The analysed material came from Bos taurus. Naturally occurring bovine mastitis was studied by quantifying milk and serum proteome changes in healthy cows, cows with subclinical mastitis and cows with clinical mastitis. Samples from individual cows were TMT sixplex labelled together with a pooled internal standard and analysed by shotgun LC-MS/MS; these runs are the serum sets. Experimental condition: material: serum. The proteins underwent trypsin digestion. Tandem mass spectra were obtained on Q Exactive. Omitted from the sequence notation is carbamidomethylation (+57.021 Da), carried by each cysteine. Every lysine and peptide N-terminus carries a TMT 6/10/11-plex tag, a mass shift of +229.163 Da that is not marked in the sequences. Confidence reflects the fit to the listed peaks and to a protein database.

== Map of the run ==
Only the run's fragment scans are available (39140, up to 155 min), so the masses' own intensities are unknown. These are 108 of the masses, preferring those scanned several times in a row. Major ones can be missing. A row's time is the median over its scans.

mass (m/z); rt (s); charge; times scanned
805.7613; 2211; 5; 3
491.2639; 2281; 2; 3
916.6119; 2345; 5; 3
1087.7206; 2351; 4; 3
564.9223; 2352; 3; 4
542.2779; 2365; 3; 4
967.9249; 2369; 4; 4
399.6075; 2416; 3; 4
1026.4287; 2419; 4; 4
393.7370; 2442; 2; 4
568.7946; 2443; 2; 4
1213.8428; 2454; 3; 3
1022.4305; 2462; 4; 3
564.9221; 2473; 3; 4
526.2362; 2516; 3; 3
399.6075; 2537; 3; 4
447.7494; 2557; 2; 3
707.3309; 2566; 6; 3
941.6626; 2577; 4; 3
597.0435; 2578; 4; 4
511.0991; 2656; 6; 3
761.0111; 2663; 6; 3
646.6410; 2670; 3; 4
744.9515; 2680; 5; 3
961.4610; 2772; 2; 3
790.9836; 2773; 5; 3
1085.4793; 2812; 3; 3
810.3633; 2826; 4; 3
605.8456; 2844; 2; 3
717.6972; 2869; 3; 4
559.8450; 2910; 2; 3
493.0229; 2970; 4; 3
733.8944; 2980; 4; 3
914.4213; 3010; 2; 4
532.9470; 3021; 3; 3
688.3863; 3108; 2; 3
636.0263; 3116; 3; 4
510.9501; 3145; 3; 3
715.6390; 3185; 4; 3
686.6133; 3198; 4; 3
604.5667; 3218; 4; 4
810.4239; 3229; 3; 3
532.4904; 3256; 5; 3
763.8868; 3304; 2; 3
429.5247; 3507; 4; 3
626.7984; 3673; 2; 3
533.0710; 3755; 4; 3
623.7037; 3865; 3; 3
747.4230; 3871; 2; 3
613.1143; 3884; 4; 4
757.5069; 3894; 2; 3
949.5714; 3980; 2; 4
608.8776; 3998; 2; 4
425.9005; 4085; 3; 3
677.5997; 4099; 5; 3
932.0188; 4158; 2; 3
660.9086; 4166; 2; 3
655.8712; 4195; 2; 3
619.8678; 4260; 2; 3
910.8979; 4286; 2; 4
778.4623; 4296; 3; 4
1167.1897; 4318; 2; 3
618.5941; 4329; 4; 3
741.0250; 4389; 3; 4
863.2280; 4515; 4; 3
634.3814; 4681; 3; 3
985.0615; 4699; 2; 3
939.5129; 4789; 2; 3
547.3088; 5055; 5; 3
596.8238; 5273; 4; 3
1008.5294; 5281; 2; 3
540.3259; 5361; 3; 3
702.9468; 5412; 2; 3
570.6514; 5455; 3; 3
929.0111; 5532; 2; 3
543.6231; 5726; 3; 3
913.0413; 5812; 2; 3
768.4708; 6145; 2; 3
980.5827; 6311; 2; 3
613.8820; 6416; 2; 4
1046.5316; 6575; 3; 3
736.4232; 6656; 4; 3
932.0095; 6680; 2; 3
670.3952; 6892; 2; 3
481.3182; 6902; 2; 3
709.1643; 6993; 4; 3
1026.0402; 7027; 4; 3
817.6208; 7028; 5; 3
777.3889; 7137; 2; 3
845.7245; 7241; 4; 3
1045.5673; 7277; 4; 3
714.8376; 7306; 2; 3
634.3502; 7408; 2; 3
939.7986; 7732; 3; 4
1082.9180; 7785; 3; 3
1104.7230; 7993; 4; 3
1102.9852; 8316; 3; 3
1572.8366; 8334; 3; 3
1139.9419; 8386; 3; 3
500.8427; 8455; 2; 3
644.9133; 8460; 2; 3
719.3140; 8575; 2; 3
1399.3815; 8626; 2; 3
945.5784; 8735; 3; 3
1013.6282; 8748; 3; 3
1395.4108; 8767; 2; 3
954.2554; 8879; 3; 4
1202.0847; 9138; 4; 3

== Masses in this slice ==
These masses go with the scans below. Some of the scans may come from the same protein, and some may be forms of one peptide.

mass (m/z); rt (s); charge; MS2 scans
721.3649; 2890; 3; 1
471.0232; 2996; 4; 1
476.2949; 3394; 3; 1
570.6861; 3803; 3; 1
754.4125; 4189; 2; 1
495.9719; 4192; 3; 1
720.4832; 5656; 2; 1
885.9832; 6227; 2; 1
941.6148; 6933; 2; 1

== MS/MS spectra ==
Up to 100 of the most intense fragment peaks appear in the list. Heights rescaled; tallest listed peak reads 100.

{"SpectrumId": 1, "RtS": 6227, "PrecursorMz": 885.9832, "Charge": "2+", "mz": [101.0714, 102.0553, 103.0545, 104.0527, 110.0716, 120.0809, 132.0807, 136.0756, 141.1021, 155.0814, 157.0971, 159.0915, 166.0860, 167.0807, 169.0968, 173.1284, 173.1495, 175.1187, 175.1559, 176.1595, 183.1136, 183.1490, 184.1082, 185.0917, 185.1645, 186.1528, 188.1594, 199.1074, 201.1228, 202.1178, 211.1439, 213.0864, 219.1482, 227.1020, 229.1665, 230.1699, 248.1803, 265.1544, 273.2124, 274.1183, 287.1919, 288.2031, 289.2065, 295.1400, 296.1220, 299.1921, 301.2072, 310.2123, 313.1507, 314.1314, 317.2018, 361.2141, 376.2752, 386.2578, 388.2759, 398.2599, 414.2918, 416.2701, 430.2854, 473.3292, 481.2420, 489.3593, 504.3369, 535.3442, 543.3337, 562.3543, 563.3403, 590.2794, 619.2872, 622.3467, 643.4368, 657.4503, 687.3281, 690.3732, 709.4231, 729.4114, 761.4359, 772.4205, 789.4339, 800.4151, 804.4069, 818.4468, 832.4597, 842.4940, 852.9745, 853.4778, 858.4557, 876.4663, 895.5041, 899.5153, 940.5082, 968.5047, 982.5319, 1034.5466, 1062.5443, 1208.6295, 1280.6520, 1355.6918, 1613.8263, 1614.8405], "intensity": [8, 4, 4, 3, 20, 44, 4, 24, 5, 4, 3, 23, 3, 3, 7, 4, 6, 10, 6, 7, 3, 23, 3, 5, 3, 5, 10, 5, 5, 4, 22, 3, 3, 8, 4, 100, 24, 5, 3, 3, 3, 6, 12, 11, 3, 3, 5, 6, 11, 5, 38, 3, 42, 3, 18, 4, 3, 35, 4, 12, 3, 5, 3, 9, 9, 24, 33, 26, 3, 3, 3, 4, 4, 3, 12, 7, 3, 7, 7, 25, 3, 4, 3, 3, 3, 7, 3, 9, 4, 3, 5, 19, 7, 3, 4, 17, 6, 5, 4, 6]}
Peak labels: 376.2752 is y1 +K, 562.3543 is y2 +W, 709.4231 is y3 +F, 895.5041 is y4 +W, 982.5319 is y5 +S, 1208.6295 is y7 +PE, 1355.6918 is y8 +F, 317.2018 is b1 +S, 416.2701 is b2 +V, 563.3403 is b3 +F, 789.4339 is b5 +PE, 876.4663 is b6 +S, 1062.5443 is b7 +W, 398.2599 is b2-H2O, 858.4557 is b6-H2O, 289.2065 is a1, 388.2759 is a2, 535.3442 is a3, 761.4359 is a5, 1034.5466 is a7, 296.1220 is int(PES-H2O), 314.1314 is int(PES), 102.0553 is E immonium, 120.0809 is F immonium, 159.0915 is W immonium, 230.1699 is cleaved tag
Putative peptide: SVFPESWFWK (confidence 0.99)
Source protein: Complement C3 (LOC528040, E1B805)

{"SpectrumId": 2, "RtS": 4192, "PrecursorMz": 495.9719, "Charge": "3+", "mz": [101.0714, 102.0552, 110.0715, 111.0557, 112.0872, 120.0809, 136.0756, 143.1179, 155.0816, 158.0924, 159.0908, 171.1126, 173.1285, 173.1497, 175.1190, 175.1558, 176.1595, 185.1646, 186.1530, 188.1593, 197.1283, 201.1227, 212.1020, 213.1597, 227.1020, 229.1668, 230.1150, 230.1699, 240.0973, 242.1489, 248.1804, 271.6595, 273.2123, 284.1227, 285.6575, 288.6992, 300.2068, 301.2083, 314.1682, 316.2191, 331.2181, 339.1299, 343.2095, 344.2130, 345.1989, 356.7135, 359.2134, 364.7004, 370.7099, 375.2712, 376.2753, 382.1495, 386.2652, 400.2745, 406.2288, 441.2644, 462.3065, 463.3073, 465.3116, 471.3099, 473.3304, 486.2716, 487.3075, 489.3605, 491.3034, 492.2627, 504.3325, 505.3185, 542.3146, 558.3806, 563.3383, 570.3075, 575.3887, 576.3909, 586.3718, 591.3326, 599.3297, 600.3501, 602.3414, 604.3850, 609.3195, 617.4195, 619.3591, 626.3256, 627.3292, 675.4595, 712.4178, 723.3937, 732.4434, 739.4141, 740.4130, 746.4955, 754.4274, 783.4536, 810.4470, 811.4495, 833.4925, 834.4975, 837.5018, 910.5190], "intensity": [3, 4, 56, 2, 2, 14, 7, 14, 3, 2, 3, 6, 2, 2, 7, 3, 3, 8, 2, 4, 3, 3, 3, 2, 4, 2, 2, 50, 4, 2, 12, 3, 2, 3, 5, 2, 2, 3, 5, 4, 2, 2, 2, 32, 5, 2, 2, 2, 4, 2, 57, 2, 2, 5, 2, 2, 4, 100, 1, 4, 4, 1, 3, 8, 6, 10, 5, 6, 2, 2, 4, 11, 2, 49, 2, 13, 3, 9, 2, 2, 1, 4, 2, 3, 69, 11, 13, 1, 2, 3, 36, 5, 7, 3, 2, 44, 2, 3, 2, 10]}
Peak labels: 376.2753 is y1 +K, 463.3073 is y2 +S, 576.3909 is y3 +I, 288.6992 is y3 2+, 675.4595 is y4 +V, 746.4955 is y5 +A, 344.2130 is b1 +N, 441.2644 is b2 +P, 570.3075 is b3 +E, 627.3292 is b4 +G, 740.4130 is b5 +I, 811.4495 is b6 +A, 910.5190 is b7 +V, 558.3806 is y3-H2O, 563.3383 is y9-NH3 2+, 609.3195 is b4-H2O, 723.3937 is b5-NH3, 316.2191 is a1, 542.3146 is a3, 712.4178 is a5, 783.4536 is a6, 143.1179 is int(GI-CO), 171.1126 is int(GI), 173.1285 is int(IS-CO), 185.1646 is int(VI-CO), 201.1227 is int(IS), 213.1597 is int(VI), 227.1020 is int(PE), 242.1489 is int(GIA), 284.1227 is int(PEG), 102.0552 is E immonium, 230.1699 is cleaved tag
Putative peptide: NPEGIAVISK (confidence 0.99)
Source protein: Complement C3 (LOC528040, E1B805)

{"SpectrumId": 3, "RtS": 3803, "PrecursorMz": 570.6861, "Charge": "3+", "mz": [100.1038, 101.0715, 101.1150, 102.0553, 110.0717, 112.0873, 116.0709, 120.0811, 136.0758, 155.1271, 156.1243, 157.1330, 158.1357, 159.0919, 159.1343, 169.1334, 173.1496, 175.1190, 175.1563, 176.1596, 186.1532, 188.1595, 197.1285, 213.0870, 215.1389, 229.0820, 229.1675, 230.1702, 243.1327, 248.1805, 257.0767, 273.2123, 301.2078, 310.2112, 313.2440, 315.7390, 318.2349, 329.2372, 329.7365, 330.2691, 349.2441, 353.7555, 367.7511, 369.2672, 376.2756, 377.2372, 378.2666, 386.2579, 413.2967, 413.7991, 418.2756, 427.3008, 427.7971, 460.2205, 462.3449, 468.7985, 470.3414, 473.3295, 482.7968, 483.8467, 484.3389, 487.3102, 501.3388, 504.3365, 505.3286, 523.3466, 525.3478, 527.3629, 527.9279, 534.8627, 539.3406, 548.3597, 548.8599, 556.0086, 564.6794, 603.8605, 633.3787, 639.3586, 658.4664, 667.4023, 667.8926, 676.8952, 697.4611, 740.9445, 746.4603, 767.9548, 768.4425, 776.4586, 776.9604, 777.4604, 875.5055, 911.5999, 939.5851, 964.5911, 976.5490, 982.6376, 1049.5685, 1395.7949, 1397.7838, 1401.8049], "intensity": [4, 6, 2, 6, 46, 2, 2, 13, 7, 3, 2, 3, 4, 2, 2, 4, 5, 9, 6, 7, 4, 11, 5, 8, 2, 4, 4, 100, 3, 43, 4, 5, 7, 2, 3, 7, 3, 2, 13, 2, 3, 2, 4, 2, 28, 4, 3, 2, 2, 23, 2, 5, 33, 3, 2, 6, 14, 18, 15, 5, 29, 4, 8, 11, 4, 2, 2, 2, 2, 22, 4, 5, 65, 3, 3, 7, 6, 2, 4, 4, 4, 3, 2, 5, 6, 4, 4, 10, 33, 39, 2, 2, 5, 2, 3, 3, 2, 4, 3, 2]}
Peak labels: 376.2756 is y1 +K, 504.3365 is y2 +Q, 633.3787 is y3 +E, 746.4603 is y4 +L, 875.5055 is y5 +E, 976.5490 is y6 +T, 667.4023 is y7 2+ +K, 377.2372 is b1 +F, 367.7511 is b2 2+ +K, 418.2756 is b3 2+ +T, 964.5911 is b4 +E, 482.7968 is b4 2+, 539.3406 is b5 2+ +L, 603.8605 is b6 2+ +E, 667.8926 is b7 2+ +Q, 487.3102 is y2-NH3, 349.2441 is a1, 564.6794 is prec-H2O 3+, 101.0715 is Q immonium, 102.0553 is E immonium, 120.0811 is F immonium, 230.1702 is cleaved tag
Putative peptide: FKTELEQK (confidence 0.90)
Source protein: Complement C3 (LOC528040, E1B805)

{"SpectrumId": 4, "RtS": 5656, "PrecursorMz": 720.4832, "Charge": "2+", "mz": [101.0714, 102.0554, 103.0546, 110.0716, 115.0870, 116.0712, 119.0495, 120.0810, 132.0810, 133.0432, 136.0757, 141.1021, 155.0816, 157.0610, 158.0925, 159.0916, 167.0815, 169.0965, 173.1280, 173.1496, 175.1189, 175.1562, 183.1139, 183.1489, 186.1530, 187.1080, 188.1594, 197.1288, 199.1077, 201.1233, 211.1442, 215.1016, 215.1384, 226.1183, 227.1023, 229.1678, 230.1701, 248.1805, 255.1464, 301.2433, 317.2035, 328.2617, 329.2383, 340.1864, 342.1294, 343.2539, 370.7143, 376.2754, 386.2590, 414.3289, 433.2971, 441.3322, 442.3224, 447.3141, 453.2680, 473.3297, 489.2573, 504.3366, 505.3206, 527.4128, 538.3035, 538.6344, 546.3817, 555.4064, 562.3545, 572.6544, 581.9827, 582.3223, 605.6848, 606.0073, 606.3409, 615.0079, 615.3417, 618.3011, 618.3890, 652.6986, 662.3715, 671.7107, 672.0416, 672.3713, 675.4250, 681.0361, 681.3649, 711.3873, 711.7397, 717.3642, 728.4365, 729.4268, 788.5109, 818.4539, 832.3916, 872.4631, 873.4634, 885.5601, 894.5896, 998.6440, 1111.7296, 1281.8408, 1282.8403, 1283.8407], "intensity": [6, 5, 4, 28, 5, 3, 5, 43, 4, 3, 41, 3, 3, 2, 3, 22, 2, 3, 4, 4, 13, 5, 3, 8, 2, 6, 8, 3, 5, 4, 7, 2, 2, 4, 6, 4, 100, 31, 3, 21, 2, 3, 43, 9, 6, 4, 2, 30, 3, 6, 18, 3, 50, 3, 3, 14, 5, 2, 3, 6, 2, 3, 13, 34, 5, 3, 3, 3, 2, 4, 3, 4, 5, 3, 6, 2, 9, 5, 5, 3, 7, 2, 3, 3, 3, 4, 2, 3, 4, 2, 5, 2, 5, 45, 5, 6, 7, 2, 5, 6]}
Peak labels: 376.2754 is y1 +K, 433.2971 is y2 +G, 546.3817 is y3 +I, 675.4250 is y4 +E, 788.5109 is y5 +L, 885.5601 is y6 +P, 998.6440 is y7 +L, 1111.7296 is y8 +L, 329.2383 is b1 +V, 442.3224 is b2 +L, 555.4064 is b3 +L, 894.5896 is b6 +PLE, 301.2433 is a1, 414.3289 is a2, 527.4128 is a3, 340.1864 is int(PLE), 453.2680 is int(LPLE), 102.0554 is E immonium, 230.1701 is cleaved tag
Putative peptide: VLLPLEIGK (confidence 0.99)
Source protein: Complement C3 (LOC528040, E1B805)

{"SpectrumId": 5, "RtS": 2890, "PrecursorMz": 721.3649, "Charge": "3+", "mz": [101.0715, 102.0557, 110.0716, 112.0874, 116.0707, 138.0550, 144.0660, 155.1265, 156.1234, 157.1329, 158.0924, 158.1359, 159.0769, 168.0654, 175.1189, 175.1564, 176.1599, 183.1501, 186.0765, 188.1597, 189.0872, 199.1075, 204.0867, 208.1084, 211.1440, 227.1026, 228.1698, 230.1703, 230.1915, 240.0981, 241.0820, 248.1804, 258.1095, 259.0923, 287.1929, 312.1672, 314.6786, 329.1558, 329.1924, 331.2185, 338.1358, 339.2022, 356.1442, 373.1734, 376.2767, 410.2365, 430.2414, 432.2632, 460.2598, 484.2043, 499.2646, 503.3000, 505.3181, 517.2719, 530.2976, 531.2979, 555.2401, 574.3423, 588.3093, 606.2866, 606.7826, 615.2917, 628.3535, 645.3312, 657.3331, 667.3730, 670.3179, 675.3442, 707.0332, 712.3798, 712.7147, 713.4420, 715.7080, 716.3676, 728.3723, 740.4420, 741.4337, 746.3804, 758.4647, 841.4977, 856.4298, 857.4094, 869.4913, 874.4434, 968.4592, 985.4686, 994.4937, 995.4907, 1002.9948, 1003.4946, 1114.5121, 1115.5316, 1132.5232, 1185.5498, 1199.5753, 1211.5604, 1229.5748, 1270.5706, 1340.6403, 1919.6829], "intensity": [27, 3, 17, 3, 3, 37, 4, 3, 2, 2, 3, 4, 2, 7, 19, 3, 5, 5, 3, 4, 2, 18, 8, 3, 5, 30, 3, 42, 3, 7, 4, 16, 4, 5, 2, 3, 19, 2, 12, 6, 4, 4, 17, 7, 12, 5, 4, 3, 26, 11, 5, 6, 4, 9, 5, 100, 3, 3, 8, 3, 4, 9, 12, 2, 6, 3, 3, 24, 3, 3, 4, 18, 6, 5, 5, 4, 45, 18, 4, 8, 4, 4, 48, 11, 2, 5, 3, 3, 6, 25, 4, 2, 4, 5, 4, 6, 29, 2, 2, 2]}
Peak labels: 175.1189 is y1 +R, 331.2185 is b1 +T, 460.2598 is b2 +E, 531.2979 is b3 +A, 628.3535 is b4 +P, 741.4337 is b5 +I, 869.4913 is b6 +Q, 158.0924 is y1-NH3, 329.1924 is y3-H2O, 430.2414 is y4-CH4SO, 517.2719 is y5-CH4SO, 588.3093 is y6-CH4SO, 675.3442 is y7-CH4SO, 746.3804 is y8-CH4SO, 874.4434 is y9-CH4SO, 1132.5232 is y11-CH4SO, 1229.5748 is y12-CH4SO, 432.2632 is a2, 503.3000 is a3, 713.4420 is a5, 841.4977 is a6, 338.1358 is int(PEE-H2O), 339.2022 is int(PIQ), 356.1442 is int(PEE), 410.2365 is int(APIQ), 484.2043 is int(QPEE), 555.2401 is int(PEEQA), 101.0715 is Q immonium, 102.0557 is E immonium, 112.0874 is R-NH3 immonium, 230.1703 is cleaved tag
Putative peptide: TEAPIQPEEQASASM[Oxidation]TAR (confidence 0.50)
Source protein: Complement C3 (LOC528040, E1B805), if the peptide is right

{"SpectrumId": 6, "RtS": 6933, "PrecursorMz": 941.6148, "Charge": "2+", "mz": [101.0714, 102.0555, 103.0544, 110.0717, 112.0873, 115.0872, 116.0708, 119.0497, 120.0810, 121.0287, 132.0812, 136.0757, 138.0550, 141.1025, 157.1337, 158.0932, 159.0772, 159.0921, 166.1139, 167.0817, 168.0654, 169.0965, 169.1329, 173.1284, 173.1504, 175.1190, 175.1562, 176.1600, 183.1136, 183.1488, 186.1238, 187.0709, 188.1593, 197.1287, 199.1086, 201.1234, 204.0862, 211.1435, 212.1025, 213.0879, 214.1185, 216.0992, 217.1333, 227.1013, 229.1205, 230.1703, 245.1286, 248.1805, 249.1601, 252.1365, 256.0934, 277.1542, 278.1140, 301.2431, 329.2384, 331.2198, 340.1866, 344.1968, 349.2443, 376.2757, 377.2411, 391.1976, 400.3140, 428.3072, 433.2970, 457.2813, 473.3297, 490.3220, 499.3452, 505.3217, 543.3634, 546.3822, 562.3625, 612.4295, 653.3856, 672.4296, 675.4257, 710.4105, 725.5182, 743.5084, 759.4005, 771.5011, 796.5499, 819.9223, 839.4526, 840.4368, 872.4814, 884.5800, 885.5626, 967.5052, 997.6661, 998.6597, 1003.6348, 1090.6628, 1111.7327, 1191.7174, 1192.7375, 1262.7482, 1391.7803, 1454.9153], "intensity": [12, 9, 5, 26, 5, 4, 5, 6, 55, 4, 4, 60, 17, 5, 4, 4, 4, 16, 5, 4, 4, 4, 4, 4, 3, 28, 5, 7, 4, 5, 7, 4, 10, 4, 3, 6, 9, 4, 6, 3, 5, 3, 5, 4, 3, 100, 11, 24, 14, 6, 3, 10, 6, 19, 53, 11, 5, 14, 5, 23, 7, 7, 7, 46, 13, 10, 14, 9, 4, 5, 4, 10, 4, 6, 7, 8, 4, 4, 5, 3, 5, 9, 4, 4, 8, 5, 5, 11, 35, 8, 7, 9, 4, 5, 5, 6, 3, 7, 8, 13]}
Compared with scan 4, the neutral mass is about 442.26 Da heavier. Recurring here: that scan's b1, y1, y2, y3, y4, y6 and y8. Shifted by that mass: scan 4's b2 to 884.5800 (b6 here), b3 to 997.6661 (b7 here).
Peak labels: 376.2757 is y1 +K, 433.2970 is y2 +G, 546.3822 is y3 +I, 675.4257 is y4 +E, 885.5626 is y6 +PL, 1111.7327 is y8 +LL, 1454.9153 is y11 +PFV, 329.2384 is b1 +V, 428.3072 is b2 +V, 672.4296 is b4 +PF, 771.5011 is b5 +V, 884.5800 is b6 +L, 997.6661 is b7 +L, 301.2431 is a1, 400.3140 is a2, 340.1866 is int(PLE), 344.1968 is int(VPF), 457.2813 is int(PFVL), 102.0555 is E immonium, 120.0810 is F immonium, 230.1703 is cleaved tag
Putative peptide: VVPFVLLPLEIGK (confidence 0.99)
Source protein: Complement C3 (LOC528040, E1B805)

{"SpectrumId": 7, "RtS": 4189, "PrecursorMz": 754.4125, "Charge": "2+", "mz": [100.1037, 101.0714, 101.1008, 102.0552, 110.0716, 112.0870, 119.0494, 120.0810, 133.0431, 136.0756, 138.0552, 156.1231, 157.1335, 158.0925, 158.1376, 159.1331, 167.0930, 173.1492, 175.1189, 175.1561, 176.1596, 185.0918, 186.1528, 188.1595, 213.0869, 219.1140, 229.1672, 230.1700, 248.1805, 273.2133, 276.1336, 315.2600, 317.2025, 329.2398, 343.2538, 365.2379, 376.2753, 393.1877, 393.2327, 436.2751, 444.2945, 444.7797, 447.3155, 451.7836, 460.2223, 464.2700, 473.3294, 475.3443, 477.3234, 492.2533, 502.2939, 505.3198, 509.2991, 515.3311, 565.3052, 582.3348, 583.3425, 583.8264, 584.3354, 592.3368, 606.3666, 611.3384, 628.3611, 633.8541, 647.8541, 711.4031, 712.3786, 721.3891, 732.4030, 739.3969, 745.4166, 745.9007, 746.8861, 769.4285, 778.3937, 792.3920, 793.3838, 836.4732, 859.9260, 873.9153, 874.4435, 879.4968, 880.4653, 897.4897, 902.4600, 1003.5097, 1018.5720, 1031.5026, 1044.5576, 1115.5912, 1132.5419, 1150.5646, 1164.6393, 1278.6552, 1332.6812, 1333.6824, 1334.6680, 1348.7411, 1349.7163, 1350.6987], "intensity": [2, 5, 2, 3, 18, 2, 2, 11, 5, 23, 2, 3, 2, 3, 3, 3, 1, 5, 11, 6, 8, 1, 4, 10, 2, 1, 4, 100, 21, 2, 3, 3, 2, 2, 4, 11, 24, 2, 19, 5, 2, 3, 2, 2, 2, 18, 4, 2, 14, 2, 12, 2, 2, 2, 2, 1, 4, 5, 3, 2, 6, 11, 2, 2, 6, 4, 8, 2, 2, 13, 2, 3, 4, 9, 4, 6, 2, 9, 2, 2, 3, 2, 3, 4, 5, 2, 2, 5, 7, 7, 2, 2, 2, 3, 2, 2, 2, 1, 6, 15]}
Peak labels: 376.2753 is y1 +K, 477.3234 is y2 +T, 606.3666 is y3 +E, 769.4285 is y4 +Y, 897.4897 is y5 +Q, 1044.5576 is y6 +F, 1115.5912 is y7 +A, 393.2327 is b1 +Y, 464.2700 is b2 +A, 611.3384 is b3 +F, 739.3969 is b4 +Q, 902.4600 is b5 +Y, 1031.5026 is b6 +E, 1132.5419 is b7 +T, 880.4653 is y5-NH3, 721.3891 is b4-H2O, 365.2379 is a1, 436.2751 is a2, 583.3425 is a3, 711.4031 is a4, 1003.5097 is a6, 745.9007 is prec-NH3 2+, 101.0714 is Q immonium, 102.0552 is E immonium, 120.0810 is F immonium, 136.0756 is Y immonium, 230.1700 is cleaved tag
Putative peptide: YAFQYETK (confidence 0.99)
Source protein: Complement C3 (LOC528040, E1B805)

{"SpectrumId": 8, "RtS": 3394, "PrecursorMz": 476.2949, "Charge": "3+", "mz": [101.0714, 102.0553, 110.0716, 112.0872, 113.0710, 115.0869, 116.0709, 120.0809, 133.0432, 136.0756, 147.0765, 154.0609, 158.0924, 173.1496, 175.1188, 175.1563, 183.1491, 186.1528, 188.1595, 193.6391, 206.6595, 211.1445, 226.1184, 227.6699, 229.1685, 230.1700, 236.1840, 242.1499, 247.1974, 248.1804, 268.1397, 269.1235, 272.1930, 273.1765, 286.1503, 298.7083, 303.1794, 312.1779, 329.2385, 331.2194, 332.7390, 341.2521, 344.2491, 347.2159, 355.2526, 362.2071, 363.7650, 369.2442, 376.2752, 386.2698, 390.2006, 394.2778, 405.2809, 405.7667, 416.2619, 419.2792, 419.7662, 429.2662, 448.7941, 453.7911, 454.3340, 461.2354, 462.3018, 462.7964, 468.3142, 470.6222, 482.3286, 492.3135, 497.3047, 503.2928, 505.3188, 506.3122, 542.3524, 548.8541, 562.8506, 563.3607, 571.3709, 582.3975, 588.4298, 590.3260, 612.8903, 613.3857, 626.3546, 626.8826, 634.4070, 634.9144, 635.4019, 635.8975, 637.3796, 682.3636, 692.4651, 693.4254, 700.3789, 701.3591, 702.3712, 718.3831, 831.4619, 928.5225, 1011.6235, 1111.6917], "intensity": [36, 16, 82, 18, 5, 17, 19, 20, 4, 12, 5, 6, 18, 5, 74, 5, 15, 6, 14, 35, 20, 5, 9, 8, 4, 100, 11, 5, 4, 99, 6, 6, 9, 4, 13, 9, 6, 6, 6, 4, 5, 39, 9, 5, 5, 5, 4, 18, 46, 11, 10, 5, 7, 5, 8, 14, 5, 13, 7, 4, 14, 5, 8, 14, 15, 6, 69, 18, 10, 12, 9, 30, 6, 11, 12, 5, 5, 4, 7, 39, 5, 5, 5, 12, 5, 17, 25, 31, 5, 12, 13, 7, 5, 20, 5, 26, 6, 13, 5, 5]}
Peak labels: 175.1188 is y1 +R, 303.1794 is y2 +Q, 416.2619 is y3 +L, 503.2928 is y4 +S, 590.3260 is y5 +S, 718.3831 is y6 +Q, 831.4619 is y7 +I, 928.5225 is y8 +P, 386.2698 is b1 +R, 193.6391 is b1 2+, 298.7083 is b3 2+ +IP, 355.2526 is b4 2+ +I, 419.2792 is b5 2+ +Q, 462.7964 is b6 2+ +S, 1011.6235 is b7 +S, 506.3122 is b7 2+, 562.8506 is b8 2+ +L, 626.8826 is b9 2+ +Q, 158.0924 is y1-NH3, 286.1503 is y2-NH3, 700.3789 is y6-H2O, 701.3591 is y6-NH3, 482.3286 is b2-NH3, 692.4651 is b4-NH3, 453.7911 is b6-H2O 2+, 497.3047 is b7-H2O 2+, 470.6222 is prec-NH3 3+, 626.3546 is int(PIQSSL), 101.0714 is Q immonium, 112.0872 is R-NH3 immonium, 230.1700 is cleaved tag
Putative peptide: RIPIQSSLQR (confidence 0.99)
Source protein: Complement C3 (LOC528040, E1B805)

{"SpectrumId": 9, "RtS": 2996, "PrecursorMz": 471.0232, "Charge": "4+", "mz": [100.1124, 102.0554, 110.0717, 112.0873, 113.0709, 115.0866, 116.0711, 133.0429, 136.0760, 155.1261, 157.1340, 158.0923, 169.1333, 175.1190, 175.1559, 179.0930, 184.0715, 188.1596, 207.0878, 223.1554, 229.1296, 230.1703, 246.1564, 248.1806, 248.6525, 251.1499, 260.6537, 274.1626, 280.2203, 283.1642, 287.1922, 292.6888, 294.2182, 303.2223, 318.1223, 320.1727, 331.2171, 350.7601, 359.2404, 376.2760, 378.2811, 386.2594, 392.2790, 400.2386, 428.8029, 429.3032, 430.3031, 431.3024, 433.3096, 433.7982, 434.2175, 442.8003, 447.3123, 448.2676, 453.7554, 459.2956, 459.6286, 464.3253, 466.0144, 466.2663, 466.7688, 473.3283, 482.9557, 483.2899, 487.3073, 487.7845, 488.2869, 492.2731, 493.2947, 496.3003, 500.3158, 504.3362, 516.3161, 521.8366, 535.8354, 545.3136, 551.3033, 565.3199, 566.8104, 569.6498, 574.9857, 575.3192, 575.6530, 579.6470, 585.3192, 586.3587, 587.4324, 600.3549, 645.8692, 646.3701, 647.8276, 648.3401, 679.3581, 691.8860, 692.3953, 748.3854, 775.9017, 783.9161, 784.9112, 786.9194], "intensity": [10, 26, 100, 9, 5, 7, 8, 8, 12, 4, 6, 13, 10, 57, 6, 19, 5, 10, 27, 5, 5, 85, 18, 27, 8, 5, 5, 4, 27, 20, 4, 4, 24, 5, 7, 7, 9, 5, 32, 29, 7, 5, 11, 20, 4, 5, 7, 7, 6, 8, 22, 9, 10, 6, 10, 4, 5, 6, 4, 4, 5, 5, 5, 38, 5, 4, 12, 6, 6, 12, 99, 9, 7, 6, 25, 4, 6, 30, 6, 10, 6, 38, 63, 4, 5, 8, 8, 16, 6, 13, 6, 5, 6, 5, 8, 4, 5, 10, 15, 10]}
Peak labels: 175.1190 is y1 +R, 434.2175 is y3 +VC, 453.7554 is y5 2+ +KD, 647.8276 is y8 2+ +ICD, 587.4324 is b1 +K, 294.2182 is b1 2+, 350.7601 is b2 2+ +I, 488.2869 is b4 2+ +CD, 483.2899 is b6 3+ +KD, 516.3161 is b7 3+ +V, 569.6498 is b8 3+ +C, 158.0923 is y1-NH3, 318.1223 is y2-NH3, 466.7688 is prec-NH3 4+, 112.0873 is R-NH3 immonium, 133.0429 is C(cam) immonium, 230.1703 is cleaved tag
Putative peptide: KICDKDVCR (confidence 0.95)
Source protein: Complement C3 (LOC528040, E1B805)

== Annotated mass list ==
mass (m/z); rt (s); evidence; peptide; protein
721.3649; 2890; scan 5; TEAPIQPEEQASASM[Oxidation]TAR (only a guess); Complement C3 (E1B805), if the peptide is right
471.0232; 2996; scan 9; KICDKDVCR; Complement C3 (E1B805)
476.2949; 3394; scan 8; RIPIQSSLQR; Complement C3 (E1B805)
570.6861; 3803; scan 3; FKTELEQK; Complement C3 (E1B805)
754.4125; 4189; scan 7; YAFQYETK; Complement C3 (E1B805)
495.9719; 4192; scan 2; NPEGIAVISK; Complement C3 (E1B805)
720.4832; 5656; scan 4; VLLPLEIGK; Complement C3 (E1B805)
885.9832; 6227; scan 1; SVFPESWFWK; Complement C3 (E1B805)
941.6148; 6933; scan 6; VVPFVLLPLEIGK; Complement C3 (E1B805)

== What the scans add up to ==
- Scans 1, 2, 3, 4, 6, 7, 8 and 9: 8 peptides of Complement C3 (LOC528040, E1B805). These scans cover residues 176-185, 285-294, 688-695, 769-778, 897-909, 1428-1435 and 1503-1511 of its 1662 residues. Scan 5 may belong here too.